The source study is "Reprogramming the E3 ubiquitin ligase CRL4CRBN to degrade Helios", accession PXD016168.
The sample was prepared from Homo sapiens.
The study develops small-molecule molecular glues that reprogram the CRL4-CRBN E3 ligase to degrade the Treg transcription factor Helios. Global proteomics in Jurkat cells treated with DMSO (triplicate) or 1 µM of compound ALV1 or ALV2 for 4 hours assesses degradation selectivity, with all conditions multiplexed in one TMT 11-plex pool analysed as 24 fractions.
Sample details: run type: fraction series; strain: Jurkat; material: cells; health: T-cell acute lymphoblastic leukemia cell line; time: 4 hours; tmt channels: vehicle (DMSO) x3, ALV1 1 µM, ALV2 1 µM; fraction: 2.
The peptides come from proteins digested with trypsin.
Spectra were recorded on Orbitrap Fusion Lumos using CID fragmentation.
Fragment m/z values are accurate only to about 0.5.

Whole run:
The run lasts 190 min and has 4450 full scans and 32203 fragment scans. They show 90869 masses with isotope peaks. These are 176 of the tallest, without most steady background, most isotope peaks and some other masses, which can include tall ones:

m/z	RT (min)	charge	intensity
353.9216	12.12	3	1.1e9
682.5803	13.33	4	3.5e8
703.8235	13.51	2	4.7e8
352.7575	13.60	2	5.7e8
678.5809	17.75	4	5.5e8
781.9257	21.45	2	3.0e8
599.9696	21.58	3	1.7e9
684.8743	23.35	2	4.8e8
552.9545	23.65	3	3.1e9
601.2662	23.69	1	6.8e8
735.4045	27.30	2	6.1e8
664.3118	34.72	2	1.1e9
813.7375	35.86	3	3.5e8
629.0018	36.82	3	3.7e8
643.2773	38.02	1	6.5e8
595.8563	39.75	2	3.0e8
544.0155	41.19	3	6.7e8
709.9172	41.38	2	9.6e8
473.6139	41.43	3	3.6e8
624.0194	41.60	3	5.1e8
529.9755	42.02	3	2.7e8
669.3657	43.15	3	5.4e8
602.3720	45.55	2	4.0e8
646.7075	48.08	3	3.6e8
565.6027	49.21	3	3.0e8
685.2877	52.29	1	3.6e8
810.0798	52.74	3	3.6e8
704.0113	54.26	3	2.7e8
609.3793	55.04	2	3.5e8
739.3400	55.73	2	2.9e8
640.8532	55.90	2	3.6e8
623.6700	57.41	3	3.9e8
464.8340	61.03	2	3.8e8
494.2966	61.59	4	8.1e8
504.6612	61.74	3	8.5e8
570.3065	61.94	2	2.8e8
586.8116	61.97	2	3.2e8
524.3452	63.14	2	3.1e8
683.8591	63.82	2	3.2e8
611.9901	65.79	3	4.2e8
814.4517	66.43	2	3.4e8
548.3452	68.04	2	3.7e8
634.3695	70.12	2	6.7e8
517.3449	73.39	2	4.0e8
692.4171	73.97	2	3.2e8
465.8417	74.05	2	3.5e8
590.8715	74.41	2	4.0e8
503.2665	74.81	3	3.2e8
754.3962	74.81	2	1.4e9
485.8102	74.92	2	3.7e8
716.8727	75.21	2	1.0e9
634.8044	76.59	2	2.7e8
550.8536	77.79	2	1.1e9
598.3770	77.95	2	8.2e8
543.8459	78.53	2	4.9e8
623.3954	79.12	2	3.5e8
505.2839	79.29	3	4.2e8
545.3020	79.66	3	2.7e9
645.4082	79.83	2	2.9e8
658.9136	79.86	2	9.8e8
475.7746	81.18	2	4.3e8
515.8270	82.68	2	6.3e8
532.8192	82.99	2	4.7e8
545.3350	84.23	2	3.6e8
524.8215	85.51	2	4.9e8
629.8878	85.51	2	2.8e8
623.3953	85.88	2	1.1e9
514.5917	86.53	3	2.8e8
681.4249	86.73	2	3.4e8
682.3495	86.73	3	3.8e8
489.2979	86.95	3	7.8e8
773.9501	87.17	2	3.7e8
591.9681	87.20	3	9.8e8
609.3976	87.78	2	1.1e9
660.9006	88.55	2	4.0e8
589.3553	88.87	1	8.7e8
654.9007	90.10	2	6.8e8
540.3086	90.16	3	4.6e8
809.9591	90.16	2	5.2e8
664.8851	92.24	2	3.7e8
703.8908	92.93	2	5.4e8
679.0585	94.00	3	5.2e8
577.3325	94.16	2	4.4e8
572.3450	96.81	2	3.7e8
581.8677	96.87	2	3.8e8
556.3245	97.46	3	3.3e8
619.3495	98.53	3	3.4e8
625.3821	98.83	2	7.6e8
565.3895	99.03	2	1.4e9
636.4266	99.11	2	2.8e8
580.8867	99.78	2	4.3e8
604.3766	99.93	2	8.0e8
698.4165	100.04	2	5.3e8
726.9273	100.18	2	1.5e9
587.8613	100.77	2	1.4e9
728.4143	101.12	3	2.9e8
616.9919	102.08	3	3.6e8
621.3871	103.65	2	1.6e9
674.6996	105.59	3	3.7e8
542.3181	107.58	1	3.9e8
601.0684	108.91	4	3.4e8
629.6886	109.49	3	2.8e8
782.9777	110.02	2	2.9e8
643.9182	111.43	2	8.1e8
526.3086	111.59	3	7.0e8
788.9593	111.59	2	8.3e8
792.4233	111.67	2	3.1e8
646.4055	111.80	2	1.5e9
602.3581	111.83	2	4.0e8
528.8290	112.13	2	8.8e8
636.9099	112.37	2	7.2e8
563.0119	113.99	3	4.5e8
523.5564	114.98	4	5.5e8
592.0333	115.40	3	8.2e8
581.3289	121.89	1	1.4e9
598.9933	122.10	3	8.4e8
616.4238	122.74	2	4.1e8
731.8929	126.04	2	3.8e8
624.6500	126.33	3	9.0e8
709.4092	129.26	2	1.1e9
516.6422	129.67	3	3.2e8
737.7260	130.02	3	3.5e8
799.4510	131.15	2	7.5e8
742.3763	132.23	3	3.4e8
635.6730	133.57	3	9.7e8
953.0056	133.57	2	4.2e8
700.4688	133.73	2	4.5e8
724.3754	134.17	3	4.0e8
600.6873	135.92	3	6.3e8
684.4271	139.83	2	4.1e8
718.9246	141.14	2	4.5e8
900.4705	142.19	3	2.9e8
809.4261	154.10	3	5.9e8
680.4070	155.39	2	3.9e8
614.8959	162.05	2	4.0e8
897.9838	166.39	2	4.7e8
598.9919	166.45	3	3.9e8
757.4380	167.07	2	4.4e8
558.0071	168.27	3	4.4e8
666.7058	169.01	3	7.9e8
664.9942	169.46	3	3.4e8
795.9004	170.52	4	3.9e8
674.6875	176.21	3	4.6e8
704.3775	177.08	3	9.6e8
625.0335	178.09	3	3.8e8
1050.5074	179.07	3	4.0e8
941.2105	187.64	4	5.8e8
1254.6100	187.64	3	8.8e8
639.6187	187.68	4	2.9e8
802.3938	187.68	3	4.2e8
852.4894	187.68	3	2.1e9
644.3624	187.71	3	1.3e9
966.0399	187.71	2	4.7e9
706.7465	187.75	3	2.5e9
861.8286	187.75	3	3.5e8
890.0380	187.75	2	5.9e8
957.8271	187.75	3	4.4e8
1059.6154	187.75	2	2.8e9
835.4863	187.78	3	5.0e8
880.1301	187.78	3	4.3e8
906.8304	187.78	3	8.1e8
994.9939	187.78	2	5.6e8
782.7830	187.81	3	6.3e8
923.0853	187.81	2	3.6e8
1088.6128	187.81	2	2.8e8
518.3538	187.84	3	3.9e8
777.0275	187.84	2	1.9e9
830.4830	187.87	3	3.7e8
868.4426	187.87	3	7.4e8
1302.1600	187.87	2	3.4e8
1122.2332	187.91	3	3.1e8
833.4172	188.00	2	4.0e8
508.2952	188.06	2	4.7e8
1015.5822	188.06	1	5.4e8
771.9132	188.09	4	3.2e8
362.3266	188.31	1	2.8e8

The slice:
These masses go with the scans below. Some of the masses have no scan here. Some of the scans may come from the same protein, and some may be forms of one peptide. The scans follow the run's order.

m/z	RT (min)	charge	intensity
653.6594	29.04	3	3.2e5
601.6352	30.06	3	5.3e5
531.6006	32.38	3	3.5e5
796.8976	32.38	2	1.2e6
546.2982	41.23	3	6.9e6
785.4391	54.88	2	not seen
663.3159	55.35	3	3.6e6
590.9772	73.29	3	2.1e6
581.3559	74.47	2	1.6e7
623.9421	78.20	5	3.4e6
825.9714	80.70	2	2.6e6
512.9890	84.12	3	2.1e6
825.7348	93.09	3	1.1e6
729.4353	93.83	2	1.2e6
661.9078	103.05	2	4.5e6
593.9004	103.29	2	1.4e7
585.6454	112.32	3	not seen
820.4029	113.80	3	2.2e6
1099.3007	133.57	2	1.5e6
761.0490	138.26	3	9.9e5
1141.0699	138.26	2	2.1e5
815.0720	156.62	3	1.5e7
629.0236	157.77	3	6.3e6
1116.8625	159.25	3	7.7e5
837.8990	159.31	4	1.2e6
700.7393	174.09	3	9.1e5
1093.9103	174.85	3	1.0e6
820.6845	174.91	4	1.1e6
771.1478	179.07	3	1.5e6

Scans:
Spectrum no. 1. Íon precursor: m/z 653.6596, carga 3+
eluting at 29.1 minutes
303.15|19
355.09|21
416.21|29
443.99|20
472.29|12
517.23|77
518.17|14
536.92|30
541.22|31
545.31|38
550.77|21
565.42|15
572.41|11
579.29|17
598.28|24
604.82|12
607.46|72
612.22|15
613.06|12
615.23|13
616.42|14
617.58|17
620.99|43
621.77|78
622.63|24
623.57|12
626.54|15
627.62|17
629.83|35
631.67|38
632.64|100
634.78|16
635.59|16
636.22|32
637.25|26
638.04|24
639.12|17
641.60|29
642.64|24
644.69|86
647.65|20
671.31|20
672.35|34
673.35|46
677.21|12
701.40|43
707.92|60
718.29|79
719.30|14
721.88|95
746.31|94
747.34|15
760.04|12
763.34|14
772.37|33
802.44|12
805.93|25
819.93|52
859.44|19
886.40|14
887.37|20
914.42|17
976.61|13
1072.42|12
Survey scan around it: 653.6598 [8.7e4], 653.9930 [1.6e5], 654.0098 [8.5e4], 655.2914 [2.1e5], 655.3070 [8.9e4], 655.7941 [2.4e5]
Fragment annotation: -
Top candidate: unassigned

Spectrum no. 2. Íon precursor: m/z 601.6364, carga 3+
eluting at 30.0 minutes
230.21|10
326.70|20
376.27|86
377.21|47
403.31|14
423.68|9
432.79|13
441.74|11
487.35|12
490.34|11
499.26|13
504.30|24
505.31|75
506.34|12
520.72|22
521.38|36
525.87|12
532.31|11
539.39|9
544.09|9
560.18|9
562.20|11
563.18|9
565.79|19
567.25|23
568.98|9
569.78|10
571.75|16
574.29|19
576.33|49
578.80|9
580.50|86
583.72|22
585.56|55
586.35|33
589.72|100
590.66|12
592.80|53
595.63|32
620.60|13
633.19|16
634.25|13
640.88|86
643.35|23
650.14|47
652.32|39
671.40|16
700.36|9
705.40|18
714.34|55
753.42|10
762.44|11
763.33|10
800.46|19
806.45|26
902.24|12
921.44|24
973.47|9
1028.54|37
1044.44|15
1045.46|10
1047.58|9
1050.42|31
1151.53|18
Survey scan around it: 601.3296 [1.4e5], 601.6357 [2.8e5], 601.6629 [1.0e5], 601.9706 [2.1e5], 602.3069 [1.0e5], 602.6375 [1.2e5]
Fragment annotation: 326.70: y3^2; 376.27: y1; 441.74: y5^2; 490.34: y6-H2O^2; 499.26: y6^2; 505.31: y2; 506.34: y2 isotope; 525.87: b7^2; 567.25: b8-H2O^2; 576.33: b8^2; 580.50: y7^2; 595.63: precursor-H2O^3; 640.88: b9-H2O^2; 643.35: b4; 650.14: b9^2; 652.32: y3; 705.40: b10-H2O^2; 714.34: b10^2; 753.42: y4; 806.45: b5; 921.44: b6; 1050.42: b7; 1151.53: b8
Top candidate: [TMT6plex]-AVNEYDETM[Oxidation]EK[TMT6plex] (prob. 0.99)

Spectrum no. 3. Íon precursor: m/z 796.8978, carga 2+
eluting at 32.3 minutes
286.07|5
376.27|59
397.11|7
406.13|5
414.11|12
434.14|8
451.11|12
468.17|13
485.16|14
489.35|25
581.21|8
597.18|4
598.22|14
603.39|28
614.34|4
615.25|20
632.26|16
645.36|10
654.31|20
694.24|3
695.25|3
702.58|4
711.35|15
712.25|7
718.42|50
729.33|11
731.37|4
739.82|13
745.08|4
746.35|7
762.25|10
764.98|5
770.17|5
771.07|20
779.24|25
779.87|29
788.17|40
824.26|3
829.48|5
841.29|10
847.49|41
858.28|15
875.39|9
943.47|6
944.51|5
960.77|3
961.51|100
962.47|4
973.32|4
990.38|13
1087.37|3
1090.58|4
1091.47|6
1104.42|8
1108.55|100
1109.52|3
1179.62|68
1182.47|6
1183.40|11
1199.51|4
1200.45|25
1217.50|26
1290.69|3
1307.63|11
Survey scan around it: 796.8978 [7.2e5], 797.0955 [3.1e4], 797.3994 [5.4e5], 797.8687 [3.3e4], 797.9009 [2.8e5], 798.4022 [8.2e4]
Fragment annotation: 286.07: b3; 376.27: y1; 397.11: b4-NH3; 414.11: b4; 468.17: b5-NH3; 485.16: b5; 489.35: y2; 603.39: y3; 614.34: b6-H2O; 615.25: b6-NH3; 632.26: b6; 645.36: y9-H2O^2; 654.31: y9^2; 711.35: y10^2; 718.42: y4; 729.33: b7-NH3; 739.82: y11^2; 746.35: b7; 788.17: precursor-H2O^2; 829.48: y5-H2O; 847.49: y5; 858.28: b8-NH3; 875.39: b8; 943.47: y6-H2O; 961.51: y6; 973.32: b9-NH3; 990.38: b9; 1087.37: b10-NH3; 1090.58: y7-H2O; 1091.47: y7-NH3; 1104.42: b10; 1108.55: y7; 1109.52: y7 isotope; 1179.62: y8; 1199.51: b11-H2O; 1200.45: b11-NH3; 1217.50: b11; 1290.69: y9-NH3; 1307.63: y9
Top candidate: NGNQAFNEDNLK[TMT6plex] (prob. 0.99)

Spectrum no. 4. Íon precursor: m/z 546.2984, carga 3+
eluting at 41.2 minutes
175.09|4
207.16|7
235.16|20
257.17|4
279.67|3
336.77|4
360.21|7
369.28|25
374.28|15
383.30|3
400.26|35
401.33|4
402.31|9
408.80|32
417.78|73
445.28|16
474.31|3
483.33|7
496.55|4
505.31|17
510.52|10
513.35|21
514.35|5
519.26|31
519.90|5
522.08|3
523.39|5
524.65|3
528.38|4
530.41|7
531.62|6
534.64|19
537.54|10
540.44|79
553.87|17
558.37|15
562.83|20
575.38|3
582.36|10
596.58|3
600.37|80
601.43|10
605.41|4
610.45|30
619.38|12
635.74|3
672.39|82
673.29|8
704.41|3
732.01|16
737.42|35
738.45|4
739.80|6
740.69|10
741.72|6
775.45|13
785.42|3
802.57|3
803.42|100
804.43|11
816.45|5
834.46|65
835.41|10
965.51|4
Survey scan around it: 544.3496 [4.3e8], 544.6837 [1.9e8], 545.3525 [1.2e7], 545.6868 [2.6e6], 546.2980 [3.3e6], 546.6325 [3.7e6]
Fragment annotation: 175.09: y1; 257.17: y4^2; 369.28: y6^2; 383.30: y3-NH3; 400.26: y3; 401.33: y3 isotope; 402.31: b5^2; 417.78: y7^2; 445.28: b2; 474.31: y8-H2O^2; 483.33: y8^2; 510.52: b7-H2O^2; 513.35: y4; 514.35: y4 isotope; 519.26: b7^2; 530.41: a3; 553.87: b8-H2O^2; 558.37: b3; 562.83: b8^2; 582.36: y5-H2O; 600.37: y5; 601.43: y5 isotope; 610.45: b9-H2O^2; 619.38: b9^2; 672.39: b4; 673.29: b4 isotope; 732.01: b11^2; 737.42: y6; 738.45: y6 isotope; 775.45: a5; 785.42: b5-H2O; 803.42: b5; 804.43: b5 isotope; 816.45: y7-H2O; 834.46: y7; 835.41: y7 isotope; 965.51: y8
Top candidate: [TMT6plex]-TNLNMPHSLPQR (prob. 0.99)

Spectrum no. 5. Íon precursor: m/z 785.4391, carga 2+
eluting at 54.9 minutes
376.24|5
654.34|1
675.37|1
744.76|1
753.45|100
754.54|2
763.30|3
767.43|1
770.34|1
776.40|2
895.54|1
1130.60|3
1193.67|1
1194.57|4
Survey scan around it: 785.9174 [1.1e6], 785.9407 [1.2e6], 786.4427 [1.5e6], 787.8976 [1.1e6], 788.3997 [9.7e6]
Fragment annotation: 376.24: y1; 654.34: y3; 675.37: b4; 776.40: precursor-H2O^2; 895.54: y5; 1193.67: y8; 1194.57: b8
Top candidate: [TMT6plex]-M[Oxidation]GQIIQYDK[TMT6plex] (prob. 0.90)

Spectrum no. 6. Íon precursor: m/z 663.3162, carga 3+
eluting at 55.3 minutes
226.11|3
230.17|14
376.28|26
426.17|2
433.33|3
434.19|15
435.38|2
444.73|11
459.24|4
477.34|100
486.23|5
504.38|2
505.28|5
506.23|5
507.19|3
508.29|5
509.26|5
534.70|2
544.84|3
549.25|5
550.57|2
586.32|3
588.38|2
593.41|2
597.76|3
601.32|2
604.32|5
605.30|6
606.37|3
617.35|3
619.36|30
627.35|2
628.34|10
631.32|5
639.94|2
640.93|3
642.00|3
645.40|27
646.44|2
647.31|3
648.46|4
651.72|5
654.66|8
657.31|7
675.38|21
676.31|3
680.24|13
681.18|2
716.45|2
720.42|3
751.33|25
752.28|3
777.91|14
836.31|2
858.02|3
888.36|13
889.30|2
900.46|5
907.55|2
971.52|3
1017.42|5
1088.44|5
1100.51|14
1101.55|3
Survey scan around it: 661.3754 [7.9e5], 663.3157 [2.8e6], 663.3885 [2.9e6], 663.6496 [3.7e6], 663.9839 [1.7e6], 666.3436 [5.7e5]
Fragment annotation: 376.28: y6^2; 434.19: y3; 435.38: y3 isotope; 444.73: y7^2; 477.34: b7-H2O^2; 509.26: y8^2; 544.84: y9^2; 549.25: y4; 586.32: b3-H2O; 604.32: b3; 619.36: b9^2; 647.31: a4; 654.66: b10^2; 675.38: b4; 676.31: b4 isotope; 680.24: y5; 681.18: y5 isotope; 720.42: b11^2; 751.33: y6; 752.28: y6 isotope; 777.91: b12^2; 836.31: y14^2; 858.02: b13^2; 888.36: y7; 889.30: y7 isotope; 900.46: b6; 971.52: b7; 1017.42: y8; 1088.44: y9; 1100.51: b8; 1101.55: b8 isotope
Top candidate: [TMT6plex]-SWTAPQAEHAMDC[Carbamidomethyl]VR (prob. 0.99)

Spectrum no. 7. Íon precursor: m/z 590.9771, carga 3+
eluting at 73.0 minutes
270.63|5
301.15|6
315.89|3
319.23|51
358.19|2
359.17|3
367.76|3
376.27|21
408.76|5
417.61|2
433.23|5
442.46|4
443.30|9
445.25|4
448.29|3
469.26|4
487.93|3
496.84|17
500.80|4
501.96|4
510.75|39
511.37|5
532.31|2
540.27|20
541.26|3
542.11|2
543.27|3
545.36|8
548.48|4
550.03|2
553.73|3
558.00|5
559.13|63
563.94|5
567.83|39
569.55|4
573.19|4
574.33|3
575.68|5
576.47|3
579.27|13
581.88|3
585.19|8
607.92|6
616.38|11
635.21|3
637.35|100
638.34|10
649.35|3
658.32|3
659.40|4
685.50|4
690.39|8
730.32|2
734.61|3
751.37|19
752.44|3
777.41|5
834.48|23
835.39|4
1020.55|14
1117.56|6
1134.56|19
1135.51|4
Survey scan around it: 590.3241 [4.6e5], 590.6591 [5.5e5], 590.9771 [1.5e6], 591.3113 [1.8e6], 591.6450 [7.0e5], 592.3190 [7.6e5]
Fragment annotation: 270.63: y5^2; 301.15: a1; 319.23: y6^2; 376.27: y7^2; 442.46: b2; 443.30: y4; 469.26: y8^2; 510.75: b7^2; 540.27: y5; 559.13: b8-H2O^2; 567.83: b8^2; 616.38: b9^2; 637.35: y6; 638.34: y6 isotope; 690.39: b4; 751.37: y7; 752.44: y7 isotope; 777.41: b5; 834.48: b6; 835.39: b6 isotope; 1020.55: b7; 1117.56: b8-NH3; 1134.56: b8; 1135.51: b8 isotope
Top candidate: [TMT6plex]-VLTM[Oxidation]SGWNPPPGNR (prob. 0.99)

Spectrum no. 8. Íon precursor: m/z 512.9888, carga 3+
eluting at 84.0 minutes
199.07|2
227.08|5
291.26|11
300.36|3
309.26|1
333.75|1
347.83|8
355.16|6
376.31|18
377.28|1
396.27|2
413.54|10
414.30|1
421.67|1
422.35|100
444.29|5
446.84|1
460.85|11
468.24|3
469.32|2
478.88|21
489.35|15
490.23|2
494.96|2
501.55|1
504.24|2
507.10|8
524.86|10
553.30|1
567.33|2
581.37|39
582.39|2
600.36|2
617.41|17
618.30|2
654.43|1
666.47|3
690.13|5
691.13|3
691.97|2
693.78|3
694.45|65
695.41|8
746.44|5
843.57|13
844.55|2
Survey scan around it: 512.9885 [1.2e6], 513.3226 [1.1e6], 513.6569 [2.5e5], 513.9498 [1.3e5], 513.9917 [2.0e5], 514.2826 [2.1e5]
Fragment annotation: 291.26: b3^2; 347.83: b4^2; 376.31: y1; 377.28: y1 isotope; 396.27: b5^2; 422.35: y5^2; 444.29: b2; 460.85: b6^2; 478.88: y6^2; 489.35: y2; 490.23: y2 isotope; 507.10: precursor-H2O^3; 524.86: b7^2; 581.37: b3 or b8^2; 617.41: y3; 618.30: y3 isotope; 694.45: b4; 695.41: b4 isotope; 746.44: y4; 843.57: y5; 844.55: y5 isotope
Top candidate: [TMT6plex]-TIHLPEQLK[TMT6plex] (prob. 0.99)

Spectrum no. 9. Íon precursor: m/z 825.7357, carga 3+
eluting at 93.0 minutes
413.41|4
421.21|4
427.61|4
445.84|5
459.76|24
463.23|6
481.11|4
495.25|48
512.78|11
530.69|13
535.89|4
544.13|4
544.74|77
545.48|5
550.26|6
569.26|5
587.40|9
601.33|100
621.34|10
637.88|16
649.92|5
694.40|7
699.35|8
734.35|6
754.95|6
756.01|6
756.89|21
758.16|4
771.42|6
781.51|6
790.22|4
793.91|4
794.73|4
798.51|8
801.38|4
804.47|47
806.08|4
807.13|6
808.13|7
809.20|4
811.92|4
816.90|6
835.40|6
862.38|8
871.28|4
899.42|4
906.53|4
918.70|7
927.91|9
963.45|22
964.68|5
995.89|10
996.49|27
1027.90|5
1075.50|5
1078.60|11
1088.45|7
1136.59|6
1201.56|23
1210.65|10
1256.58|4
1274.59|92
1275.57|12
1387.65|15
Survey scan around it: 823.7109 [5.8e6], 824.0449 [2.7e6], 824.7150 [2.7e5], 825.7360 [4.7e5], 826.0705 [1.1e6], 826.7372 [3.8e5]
Fragment annotation: 421.21: y3; 459.76: b5^2; 495.25: b6^2; 530.69: y10-H2O^2; 544.74: b7^2; 550.26: y4; 601.33: b8^2; 621.34: y5; 637.88: y12^2; 649.92: b9^2; 694.40: y13^2; 699.35: b10^2; 734.35: y6; 756.89: b11^2; 835.40: y7; 862.38: b14-H2O^2; 906.53: y8; 927.91: b15^2; 963.45: y9; 1027.90: b17^2; 1078.60: y10; 1088.45: b7; 1201.56: b8; 1256.58: y12-H2O; 1274.59: y12; 1275.57: y12 isotope; 1387.65: y13
Top candidate: [TMT6plex]-DC[Carbamidomethyl]M[Oxidation]EHAVLPVDGATLAEVM[Oxidation]R (prob. 0.99)

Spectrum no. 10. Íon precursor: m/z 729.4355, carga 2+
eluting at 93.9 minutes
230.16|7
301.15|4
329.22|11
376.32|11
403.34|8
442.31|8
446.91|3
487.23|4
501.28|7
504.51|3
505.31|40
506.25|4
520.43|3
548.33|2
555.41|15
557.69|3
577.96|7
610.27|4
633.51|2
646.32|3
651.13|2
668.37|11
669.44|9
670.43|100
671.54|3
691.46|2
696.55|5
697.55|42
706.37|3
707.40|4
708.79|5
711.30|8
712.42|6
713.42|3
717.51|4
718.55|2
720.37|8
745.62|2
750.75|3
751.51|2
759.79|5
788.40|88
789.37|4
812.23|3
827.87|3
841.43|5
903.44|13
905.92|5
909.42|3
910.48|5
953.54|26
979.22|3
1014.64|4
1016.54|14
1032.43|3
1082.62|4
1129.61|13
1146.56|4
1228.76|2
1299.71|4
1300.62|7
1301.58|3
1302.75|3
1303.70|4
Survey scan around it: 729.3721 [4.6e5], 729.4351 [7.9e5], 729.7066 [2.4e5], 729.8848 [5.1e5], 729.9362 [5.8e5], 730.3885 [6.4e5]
Fragment annotation: 301.15: a1; 329.22: b1; 376.32: y1; 442.31: b2; 487.23: y2-H2O; 505.31: y2; 506.25: y2 isotope; 555.41: b3; 670.43: b4; 671.54: b4 isotope; 691.46: y4; 720.37: precursor-H2O^2; 788.40: y5; 789.37: y5 isotope; 903.44: y6; 953.54: b7; 1016.54: y7; 1082.62: b8; 1129.61: y8
Top candidate: [TMT6plex]-VLLDPADEK[TMT6plex] (prob. 0.99)

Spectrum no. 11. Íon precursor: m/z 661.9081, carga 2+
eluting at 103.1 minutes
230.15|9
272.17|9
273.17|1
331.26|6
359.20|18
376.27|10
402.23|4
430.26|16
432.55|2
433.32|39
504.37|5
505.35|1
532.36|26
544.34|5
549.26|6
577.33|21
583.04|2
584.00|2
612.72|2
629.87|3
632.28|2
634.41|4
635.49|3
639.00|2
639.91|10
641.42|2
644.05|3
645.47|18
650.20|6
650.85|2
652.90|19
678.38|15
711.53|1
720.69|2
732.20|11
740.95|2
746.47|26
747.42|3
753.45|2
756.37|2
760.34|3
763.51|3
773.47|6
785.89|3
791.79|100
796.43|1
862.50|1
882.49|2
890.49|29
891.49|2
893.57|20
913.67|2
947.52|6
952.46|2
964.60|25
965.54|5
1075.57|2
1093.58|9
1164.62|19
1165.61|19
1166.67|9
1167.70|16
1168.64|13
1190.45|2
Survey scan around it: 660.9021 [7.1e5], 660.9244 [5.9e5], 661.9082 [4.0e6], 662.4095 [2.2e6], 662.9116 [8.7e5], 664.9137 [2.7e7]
Fragment annotation: 331.26: a1; 359.20: b1; 376.27: y1; 402.23: a2; 430.26: b2; 433.32: y2; 532.36: y3; 549.26: a3; 577.33: b3; 645.47: y4; 652.90: precursor-H2O^2; 678.38: b4; 746.47: y5; 747.42: y5 isotope; 763.51: a5; 773.47: b5-H2O; 890.49: b6; 891.49: b6 isotope; 893.57: y6; 947.52: b7; 964.60: y7; 965.54: y7 isotope
Top candidate: [TMT6plex]-EAFTLVGK[TMT6plex] (prob. 0.99)

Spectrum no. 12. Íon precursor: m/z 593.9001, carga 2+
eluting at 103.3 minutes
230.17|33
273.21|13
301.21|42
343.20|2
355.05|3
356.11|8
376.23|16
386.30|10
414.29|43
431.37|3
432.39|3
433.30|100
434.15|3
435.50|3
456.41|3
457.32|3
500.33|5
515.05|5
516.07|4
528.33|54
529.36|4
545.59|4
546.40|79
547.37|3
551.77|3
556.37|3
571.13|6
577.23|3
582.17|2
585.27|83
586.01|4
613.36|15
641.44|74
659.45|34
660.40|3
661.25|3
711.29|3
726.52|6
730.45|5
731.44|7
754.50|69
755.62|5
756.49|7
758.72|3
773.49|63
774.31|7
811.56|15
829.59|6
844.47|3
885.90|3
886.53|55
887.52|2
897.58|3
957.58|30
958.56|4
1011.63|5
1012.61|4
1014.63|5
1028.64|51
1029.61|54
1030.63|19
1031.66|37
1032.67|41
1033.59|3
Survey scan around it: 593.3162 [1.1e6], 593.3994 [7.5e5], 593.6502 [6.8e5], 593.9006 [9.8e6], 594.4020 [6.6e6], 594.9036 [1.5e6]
Fragment annotation: 273.21: a1; 301.21: b1; 376.23: y1; 386.30: a2; 414.29: b2; 433.30: y2; 434.15: y2 isotope; 500.33: a3; 528.33: b3; 546.40: y3; 547.37: y3 isotope; 585.27: precursor-H2O^2; 613.36: a4; 641.44: b4; 659.45: y4; 660.40: y4 isotope; 726.52: a5; 754.50: b5; 755.62: b5 isotope; 756.49: y5-NH3; 773.49: y5; 774.31: y5 isotope; 811.56: b6; 886.53: y6; 887.52: y6 isotope
Top candidate: [TMT6plex]-ALNLIGK[TMT6plex] (prob. 0.80) or [TMT6plex]-ALNILGK[TMT6plex] (prob. 0.10)

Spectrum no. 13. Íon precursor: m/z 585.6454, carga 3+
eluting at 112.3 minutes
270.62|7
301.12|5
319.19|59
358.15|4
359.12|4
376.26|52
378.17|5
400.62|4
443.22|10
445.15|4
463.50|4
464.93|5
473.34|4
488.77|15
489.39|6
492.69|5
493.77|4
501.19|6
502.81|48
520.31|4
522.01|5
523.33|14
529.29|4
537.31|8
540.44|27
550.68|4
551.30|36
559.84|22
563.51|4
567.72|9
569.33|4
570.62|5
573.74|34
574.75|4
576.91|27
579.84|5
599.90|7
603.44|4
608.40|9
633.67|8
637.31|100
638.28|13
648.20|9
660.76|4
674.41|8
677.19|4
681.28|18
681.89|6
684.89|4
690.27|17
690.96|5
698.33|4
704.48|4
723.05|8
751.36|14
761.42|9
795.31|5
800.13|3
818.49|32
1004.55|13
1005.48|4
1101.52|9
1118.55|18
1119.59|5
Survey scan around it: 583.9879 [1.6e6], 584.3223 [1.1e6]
Relative to scan 7, this peptide measures about 16.00 Da lighter. Shared peaks include that scan's y4, y5, y5^2, y6, y6^2, y7 and y7^2. Moved by the same mass, divided by the ion's charge: that scan's b4 to 674.41, b5 to 761.42, b6 to 818.49, b7 to 1004.55, b7^2 to 502.81.
Fragment annotation: 270.62: y5^2; 319.19: y6^2; 376.26: y7^2; 443.22: y4; 502.81: b7^2; 523.33: y5-NH3; 540.44: y5; 559.84: b8^2; 608.40: b9^2; 637.31: y6; 638.28: y6 isotope; 674.41: b4; 751.36: y7; 761.42: b5; 818.49: b6; 1004.55: b7; 1005.48: b7 isotope; 1101.52: b8-NH3; 1118.55: b8; 1119.59: b8 isotope
Top candidate: [TMT6plex]-VLTMSGWNPPPGNR (prob. 0.99)

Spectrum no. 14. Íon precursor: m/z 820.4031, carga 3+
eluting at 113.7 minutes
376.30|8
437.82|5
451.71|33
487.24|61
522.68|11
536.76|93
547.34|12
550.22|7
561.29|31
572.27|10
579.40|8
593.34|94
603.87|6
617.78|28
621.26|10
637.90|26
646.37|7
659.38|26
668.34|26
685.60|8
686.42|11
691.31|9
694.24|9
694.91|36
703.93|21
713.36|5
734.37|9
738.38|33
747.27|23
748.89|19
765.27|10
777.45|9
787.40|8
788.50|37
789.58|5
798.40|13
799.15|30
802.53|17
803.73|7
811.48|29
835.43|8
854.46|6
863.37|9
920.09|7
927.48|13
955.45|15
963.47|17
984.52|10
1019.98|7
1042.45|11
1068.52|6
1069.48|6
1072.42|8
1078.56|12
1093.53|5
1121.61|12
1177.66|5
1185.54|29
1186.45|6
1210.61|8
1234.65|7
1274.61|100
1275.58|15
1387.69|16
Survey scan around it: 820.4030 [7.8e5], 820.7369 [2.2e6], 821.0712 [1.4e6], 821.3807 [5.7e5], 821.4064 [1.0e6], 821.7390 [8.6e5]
Against scan 9, the neutral mass is about 16.00 Da lighter. Recurring here: that scan's y6, y7, y9, y10, y12, y12^2, y13 and y13^2. Moved by the same mass, divided by the ion's charge: scan 9's b5^2 to 451.71, b7 to 1072.42, b7^2 to 536.76, b8 to 1185.54, b8^2 to 593.34.
Fragment annotation: 451.71: b5^2; 487.24: b6^2 or b2-H2O; 536.76: b7^2; 550.22: y4; 593.34: b8^2; 621.26: y5; 637.90: y12^2; 691.31: b10^2; 694.24: y13^2; 734.37: y6; 747.27: b4-H2O; 748.89: b11^2; 765.27: b4; 777.45: b12^2; 835.43: y7; 854.46: b14-H2O^2; 863.37: b14^2; 920.09: b15^2; 955.45: b16^2 or b6-H2O; 963.47: y9; 1019.98: b17^2; 1072.42: b7; 1078.56: y10; 1177.66: y11; 1185.54: b8; 1186.45: b8 isotope; 1274.61: y12; 1275.58: y12 isotope; 1387.69: y13
Top candidate: [TMT6plex]-DC[Carbamidomethyl]MEHAVLPVDGATLAEVM[Oxidation]R (prob. 0.99)

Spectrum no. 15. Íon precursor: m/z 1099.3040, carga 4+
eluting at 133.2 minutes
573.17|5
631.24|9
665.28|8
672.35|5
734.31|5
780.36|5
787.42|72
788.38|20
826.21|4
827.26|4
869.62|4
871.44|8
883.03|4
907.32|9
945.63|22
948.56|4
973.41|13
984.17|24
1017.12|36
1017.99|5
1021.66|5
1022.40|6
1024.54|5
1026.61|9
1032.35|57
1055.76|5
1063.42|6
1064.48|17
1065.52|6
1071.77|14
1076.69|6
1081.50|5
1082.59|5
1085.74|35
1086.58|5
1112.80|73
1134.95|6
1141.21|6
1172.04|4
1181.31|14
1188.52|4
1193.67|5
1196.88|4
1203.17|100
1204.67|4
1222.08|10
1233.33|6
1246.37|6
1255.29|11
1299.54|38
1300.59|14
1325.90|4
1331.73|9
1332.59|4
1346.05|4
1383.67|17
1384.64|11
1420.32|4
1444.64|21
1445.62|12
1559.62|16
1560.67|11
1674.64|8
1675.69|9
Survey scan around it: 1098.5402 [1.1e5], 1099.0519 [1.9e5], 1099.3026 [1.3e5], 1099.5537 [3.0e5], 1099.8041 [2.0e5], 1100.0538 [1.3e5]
Fragment annotation: 573.17: b3; 631.24: y6; 672.35: b4; 780.36: y14^2; 787.42: y8 or b5; 883.03: b15^2; 907.32: b23^3; 945.63: b24^3; 948.56: b16^2; 973.41: y9; 984.17: b25^3; 1017.12: b17^2; 1032.35: y27^3; 1085.74: b18^2; 1112.80: y20^2; 1172.04: y21-H2O^2; 1181.31: y21^2; 1203.17: y33^3 or b30^3; 1222.08: b31^3; 1255.29: b32^3; 1299.54: b11; 1300.59: b11 isotope; 1331.73: y12; 1332.59: y12 isotope; 1420.32: y25^2; 1444.64: y13; 1445.62: y13 isotope; 1559.62: y14; 1560.67: y14 isotope; 1674.64: y15; 1675.69: y15 isotope
Top candidate: [TMT6plex]-ELTVDPTAAGDVRPIMHHPPNQIDDLETQWGVGSSPQR selected as M+1 (prob. 0.95)

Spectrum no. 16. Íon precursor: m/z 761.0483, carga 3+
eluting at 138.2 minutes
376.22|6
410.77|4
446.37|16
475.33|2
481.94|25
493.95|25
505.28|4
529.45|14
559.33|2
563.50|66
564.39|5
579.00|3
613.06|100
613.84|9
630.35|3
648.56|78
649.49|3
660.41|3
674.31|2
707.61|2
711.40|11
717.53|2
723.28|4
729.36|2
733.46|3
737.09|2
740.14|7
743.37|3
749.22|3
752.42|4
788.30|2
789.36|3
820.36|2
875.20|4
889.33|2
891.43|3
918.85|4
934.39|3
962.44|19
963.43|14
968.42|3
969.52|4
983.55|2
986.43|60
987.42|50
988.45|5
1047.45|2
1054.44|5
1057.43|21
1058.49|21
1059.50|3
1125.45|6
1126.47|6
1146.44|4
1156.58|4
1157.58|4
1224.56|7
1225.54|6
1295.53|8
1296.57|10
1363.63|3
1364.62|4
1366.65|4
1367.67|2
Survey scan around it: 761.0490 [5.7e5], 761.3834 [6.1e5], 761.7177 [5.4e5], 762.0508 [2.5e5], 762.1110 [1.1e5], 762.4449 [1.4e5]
Fragment annotation: 446.37: b7^2 or y4; 481.94: b8^2; 493.95: y9^2; 529.45: y10^2; 559.33: y5; 563.50: b9^2; 613.06: b10^2; 648.56: b11^2; 660.41: y12^2; 674.31: y6; 788.30: y7; 820.36: b6; 889.33: y8; 891.43: b7; 934.39: a8; 962.44: b8; 963.43: b8 isotope; 968.42: y9-H2O; 986.43: y9; 1057.43: y10; 1125.45: b9; 1156.58: y11; 1224.56: b10; 1225.54: b10 isotope; 1295.53: b11
Top candidate: [TMT6plex]-DFGGDVAAYVAPTNDLN[Deamidated]GVR (prob. 0.90)

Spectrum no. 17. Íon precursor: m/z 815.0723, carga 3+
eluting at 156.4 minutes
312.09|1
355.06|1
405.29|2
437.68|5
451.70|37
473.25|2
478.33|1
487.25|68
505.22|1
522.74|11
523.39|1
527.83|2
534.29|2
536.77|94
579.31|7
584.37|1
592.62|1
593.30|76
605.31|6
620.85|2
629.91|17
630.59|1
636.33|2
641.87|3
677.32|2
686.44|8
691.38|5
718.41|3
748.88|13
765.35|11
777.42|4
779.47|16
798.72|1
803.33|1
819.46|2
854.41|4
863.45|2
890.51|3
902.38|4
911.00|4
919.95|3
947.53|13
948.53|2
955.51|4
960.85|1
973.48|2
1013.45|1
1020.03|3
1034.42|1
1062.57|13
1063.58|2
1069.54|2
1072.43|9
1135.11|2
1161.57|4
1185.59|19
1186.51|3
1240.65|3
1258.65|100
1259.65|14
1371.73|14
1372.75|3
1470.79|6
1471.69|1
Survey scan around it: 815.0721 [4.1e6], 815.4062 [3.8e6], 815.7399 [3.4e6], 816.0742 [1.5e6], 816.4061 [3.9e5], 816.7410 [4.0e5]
Compared with scan 14, the neutral mass is about 15.99 Da lighter. The peaks in common include scan 14's b8, b8^2, b10^2, b11^2, b12^2, b14^2, b15^2 and b17^2. Moved by the same mass: scan 14's y4 to 534.29, y5 to 605.31, y6 to 718.41, y7 to 819.46, y9 to 947.53.
Fragment annotation: 451.70: b5^2; 487.25: b6^2 or b2-H2O; 505.22: b2; 522.74: y10-H2O^2; 534.29: y4; 536.77: b7^2; 593.30: b8^2; 605.31: y5; 629.91: y12^2; 641.87: b9^2; 686.44: y13^2; 691.38: b10^2; 718.41: y6; 748.88: b11^2; 765.35: b4; 777.42: b12^2; 819.46: y7; 854.41: b14-H2O^2; 863.45: b14^2; 890.51: y8; 902.38: b5; 911.00: b15-H2O^2; 919.95: b15^2; 947.53: y9; 948.53: y9 isotope; 1020.03: b17^2; 1062.57: y10; 1063.58: y10 isotope; 1072.43: b7; 1161.57: y11; 1185.59: b8; 1186.51: b8 isotope; 1240.65: y12-H2O; 1258.65: y12; 1259.65: y12 isotope; 1371.73: y13; 1372.75: y13 isotope; 1470.79: y14; 1471.69: y14 isotope
Top candidate: [TMT6plex]-DC[Carbamidomethyl]MEHAVLPVDGATLAEVMR (prob. 0.99)

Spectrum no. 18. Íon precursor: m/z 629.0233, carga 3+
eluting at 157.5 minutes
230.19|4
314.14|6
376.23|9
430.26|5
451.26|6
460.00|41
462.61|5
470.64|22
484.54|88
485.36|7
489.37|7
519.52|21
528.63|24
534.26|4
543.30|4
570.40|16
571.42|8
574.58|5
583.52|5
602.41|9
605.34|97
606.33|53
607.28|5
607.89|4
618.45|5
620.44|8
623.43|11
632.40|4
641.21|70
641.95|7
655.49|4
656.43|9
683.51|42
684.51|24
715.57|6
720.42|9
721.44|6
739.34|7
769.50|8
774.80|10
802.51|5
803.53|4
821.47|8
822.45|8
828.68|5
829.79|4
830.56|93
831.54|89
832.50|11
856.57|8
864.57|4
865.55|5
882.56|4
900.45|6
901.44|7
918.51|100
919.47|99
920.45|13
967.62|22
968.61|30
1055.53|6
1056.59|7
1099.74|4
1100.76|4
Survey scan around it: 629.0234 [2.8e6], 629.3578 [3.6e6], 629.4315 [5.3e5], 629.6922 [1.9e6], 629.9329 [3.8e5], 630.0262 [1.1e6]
Fragment annotation: 460.00: y8^2; 484.54: b6^2; 519.52: y9-H2O^2; 528.63: y9^2; 570.40: b3; 583.52: b8^2; 605.34: y5; 623.43: precursor-H2O^3; 641.21: b9^2; 655.49: a4; 683.51: b4; 684.51: b4 isotope; 715.57: y12^2; 720.42: y6; 774.80: b12^2; 821.47: y7; 830.56: b5; 900.45: y8-H2O; 901.44: y8-NH3; 918.51: y8; 967.62: b6; 1055.53: y9
Top candidate: [TMT6plex]-LLNIFHPTDPVAYR (prob. 0.99)

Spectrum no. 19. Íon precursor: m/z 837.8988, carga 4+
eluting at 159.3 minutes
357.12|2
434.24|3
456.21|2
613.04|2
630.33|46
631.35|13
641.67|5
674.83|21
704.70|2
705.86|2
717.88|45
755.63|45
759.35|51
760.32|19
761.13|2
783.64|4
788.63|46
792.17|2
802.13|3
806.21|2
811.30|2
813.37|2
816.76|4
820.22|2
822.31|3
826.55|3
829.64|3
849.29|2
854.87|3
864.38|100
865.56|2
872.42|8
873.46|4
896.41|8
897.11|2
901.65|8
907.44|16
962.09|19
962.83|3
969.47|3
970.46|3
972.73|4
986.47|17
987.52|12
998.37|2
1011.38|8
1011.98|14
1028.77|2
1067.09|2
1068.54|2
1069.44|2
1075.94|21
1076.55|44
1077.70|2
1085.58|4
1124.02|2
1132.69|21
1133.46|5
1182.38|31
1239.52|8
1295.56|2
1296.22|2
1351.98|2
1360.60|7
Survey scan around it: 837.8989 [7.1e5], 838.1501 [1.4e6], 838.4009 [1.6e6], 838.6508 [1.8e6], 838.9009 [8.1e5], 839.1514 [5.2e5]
Fragment annotation: 434.24: y3; 630.33: y5; 631.35: y5 isotope; 759.35: y6; 760.32: y6 isotope; 872.42: y7; 873.46: y7 isotope; 896.41: b14^2; 962.09: b15^2; 969.47: y8-NH3; 986.47: y8; 987.52: y8 isotope; 1067.09: b17-H2O^2; 1068.54: y9-NH3; 1075.94: b17^2; 1085.58: y9; 1132.69: b18^2; 1182.38: b19^2; 1239.52: b20^2
Top candidate: [TMT6plex]-AC[Carbamidomethyl]GFC[Carbamidomethyl]QSTTGHEPEMVELVNIEPVC[Carbamidomethyl]VR (prob. 0.90)

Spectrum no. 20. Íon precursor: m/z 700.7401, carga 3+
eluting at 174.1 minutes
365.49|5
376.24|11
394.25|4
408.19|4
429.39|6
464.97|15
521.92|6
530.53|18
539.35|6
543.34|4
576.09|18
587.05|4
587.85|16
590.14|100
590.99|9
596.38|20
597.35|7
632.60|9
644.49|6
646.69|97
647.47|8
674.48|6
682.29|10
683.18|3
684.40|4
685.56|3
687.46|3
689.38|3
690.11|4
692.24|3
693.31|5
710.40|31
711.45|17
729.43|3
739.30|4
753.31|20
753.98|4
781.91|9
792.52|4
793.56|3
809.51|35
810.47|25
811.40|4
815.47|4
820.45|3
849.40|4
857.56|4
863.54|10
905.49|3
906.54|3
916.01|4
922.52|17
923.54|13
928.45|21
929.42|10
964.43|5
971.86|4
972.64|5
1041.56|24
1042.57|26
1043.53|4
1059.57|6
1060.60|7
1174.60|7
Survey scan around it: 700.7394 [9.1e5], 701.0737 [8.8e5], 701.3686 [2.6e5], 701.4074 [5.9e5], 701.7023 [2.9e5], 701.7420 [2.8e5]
Fragment annotation: 376.24: y1; 464.97: b6^2; 530.53: y7^2; 539.35: y2; 543.34: b3; 587.05: y8^2; 590.14: b8^2; 596.38: y3; 597.35: y3 isotope; 646.69: b9^2; 693.31: y4-NH3; 710.40: y4; 711.45: y4 isotope; 729.43: b4; 753.31: b11^2; 781.91: b12^2; 809.51: y5; 857.56: b5; 905.49: y6-NH3; 922.52: y6; 923.54: y6 isotope; 928.45: b6; 929.42: b6 isotope; 1041.56: b7; 1042.57: y7-NH3; 1043.53: y7-NH3 isotope; 1059.57: y7
Top candidate: [TMT6plex]-EIAWQALHLVNGYK[TMT6plex] (prob. 0.99)

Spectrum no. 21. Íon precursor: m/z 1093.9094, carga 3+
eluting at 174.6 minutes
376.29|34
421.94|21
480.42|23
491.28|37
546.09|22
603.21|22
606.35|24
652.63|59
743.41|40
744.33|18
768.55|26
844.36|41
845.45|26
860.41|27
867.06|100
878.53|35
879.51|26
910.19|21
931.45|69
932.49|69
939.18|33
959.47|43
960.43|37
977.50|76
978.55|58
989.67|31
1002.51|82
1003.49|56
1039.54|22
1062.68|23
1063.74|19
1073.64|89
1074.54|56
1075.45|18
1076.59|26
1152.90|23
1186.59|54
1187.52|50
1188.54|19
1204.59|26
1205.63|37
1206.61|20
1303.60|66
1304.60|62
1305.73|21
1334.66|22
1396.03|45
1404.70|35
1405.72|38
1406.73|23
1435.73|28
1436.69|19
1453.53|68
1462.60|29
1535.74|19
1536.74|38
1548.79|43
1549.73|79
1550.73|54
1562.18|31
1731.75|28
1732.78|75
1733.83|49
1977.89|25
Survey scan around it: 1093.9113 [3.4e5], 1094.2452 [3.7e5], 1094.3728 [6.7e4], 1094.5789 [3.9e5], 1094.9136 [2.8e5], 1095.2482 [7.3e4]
Fragment annotation: 376.29: y1; 491.28: y2; 603.21: b4; 606.35: y3; 743.41: y4; 744.33: y4 isotope; 768.55: y12^2 or y20^3; 844.36: y5; 845.45: y5 isotope; 860.41: b7-H2O; 878.53: b7; 910.19: y15^2; 931.45: y6; 959.47: b8-H2O; 977.50: b8; 978.55: b8 isotope; 1002.51: y7; 1003.49: y7 isotope; 1062.68: a9; 1073.64: y8; 1074.54: y8 isotope; 1186.59: y9; 1187.52: y9 isotope; 1204.59: b10; 1303.60: b11; 1304.60: b11 isotope; 1404.70: b12; 1405.72: b12 isotope; 1535.74: y12; 1548.79: b14
Top candidate: [TMT6plex]-NASTSTSVINVTGSPVTTFLAASTHDDK[TMT6plex] (prob. 0.99)

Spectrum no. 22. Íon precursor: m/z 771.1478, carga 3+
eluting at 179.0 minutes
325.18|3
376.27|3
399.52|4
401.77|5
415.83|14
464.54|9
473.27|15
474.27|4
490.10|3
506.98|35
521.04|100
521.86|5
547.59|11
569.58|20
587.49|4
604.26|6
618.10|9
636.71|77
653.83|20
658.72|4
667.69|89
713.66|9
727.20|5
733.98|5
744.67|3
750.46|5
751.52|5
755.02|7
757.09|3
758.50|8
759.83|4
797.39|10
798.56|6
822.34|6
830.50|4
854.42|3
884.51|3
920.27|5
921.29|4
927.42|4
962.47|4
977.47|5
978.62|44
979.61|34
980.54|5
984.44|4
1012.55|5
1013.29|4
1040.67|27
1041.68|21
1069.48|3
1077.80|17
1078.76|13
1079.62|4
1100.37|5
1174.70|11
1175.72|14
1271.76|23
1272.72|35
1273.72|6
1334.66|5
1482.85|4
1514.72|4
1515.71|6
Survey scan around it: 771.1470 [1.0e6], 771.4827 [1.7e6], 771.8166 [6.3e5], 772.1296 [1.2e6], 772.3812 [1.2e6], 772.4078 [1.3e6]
Fragment annotation: 415.83: b3^2; 464.54: b4^2; 473.27: b2; 474.27: b2 isotope; 521.04: b5^2; 569.58: b6^2; 618.10: b7^2; 636.71: y12^2; 667.69: b8^2; 750.46: y7-H2O; 751.52: y7-NH3; 830.50: b3; 920.27: y15^2; 978.62: y9; 979.61: y9 isotope; 1040.67: b5; 1041.68: b5 isotope; 1077.80: y10; 1078.76: y10 isotope; 1174.70: y11; 1271.76: y12
Top candidate: [TMT6plex]-ENK[TMT6plex]PLPPVPIPNLVGIR (prob. 0.99)

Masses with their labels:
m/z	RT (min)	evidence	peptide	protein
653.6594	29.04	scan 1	unlabelled	-
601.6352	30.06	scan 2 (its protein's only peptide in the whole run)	[TMT6plex]-AVNEYDETM[Oxidation]EK[TMT6plex]	IFT70B (or a close relative) (rests on one peptide)
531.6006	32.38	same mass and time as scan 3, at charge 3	NGNQAFNEDNLK[TMT6plex]	LAMTOR2
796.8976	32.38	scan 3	NGNQAFNEDNLK[TMT6plex]	LAMTOR2
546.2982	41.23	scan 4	[TMT6plex]-TNLNMPHSLPQR	UBASH3B
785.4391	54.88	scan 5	[TMT6plex]-M[Oxidation]GQIIQYDK[TMT6plex]	HERC4
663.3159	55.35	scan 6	[TMT6plex]-SWTAPQAEHAMDC[Carbamidomethyl]VR	CLUH
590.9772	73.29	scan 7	[TMT6plex]-VLTM[Oxidation]SGWNPPPGNR	CLUH
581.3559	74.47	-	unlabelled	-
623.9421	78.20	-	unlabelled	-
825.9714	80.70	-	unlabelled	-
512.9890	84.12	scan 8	[TMT6plex]-TIHLPEQLK[TMT6plex]	TEX10
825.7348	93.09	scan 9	[TMT6plex]-DC[Carbamidomethyl]M[Oxidation]EHAVLPVDGATLAEVM[Oxidation]R	CLUH
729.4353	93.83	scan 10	[TMT6plex]-VLLDPADEK[TMT6plex]	PAF1
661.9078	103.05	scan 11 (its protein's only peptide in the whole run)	[TMT6plex]-EAFTLVGK[TMT6plex]	UBOX5 (rests on one peptide)
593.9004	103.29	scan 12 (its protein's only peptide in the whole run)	[TMT6plex]-ALNLIGK[TMT6plex] (I or L uncertain)	AKAP1 (or a close relative) (rests on one peptide)
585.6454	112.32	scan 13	[TMT6plex]-VLTMSGWNPPPGNR	CLUH
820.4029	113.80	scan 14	[TMT6plex]-DC[Carbamidomethyl]MEHAVLPVDGATLAEVM[Oxidation]R	CLUH
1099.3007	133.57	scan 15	[TMT6plex]-ELTVDPTAAGDVRPIMHHPPNQIDDLETQWGVGSSPQR selected as M+1	KIF2A
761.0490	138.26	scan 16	[TMT6plex]-DFGGDVAAYVAPTNDLN[Deamidated]GVR	CLUH
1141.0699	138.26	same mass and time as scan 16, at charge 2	[TMT6plex]-DFGGDVAAYVAPTNDLN[Deamidated]GVR	CLUH
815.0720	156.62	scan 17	[TMT6plex]-DC[Carbamidomethyl]MEHAVLPVDGATLAEVMR	CLUH
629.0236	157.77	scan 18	[TMT6plex]-LLNIFHPTDPVAYR	DDHD1
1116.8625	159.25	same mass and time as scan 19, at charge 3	[TMT6plex]-AC[Carbamidomethyl]GFC[Carbamidomethyl]QSTTGHEPEMVELVNIEPVC[Carbamidomethyl]VR	DDHD1
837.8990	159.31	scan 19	[TMT6plex]-AC[Carbamidomethyl]GFC[Carbamidomethyl]QSTTGHEPEMVELVNIEPVC[Carbamidomethyl]VR	DDHD1
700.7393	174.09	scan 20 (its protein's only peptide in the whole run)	[TMT6plex]-EIAWQALHLVNGYK[TMT6plex]	RBM41 (rests on one peptide)
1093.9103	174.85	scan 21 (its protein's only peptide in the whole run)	[TMT6plex]-NASTSTSVINVTGSPVTTFLAASTHDDK[TMT6plex]	MSL2 (rests on one peptide)
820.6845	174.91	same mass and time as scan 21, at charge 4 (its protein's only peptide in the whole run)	[TMT6plex]-NASTSTSVINVTGSPVTTFLAASTHDDK[TMT6plex]	MSL2 (rests on one peptide)
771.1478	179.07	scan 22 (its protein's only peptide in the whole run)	[TMT6plex]-ENK[TMT6plex]PLPPVPIPNLVGIR	MAN1A2 (rests on one peptide)

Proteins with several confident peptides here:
- Scans 6, 7, 9, 13, 14, 16 and 17: 4 peptides of Clustered mitochondria protein homolog (CLUH, O75153). These scans cover residues 217-230, 321-335, 438-457 and 761-780 of its 1309 residues.
- Scans 18 and 19: 2 peptides of Phospholipase DDHD1 (DDHD1, Q8NEL9). These scans cover residues 234-260 and 654-667 of its 900 residues.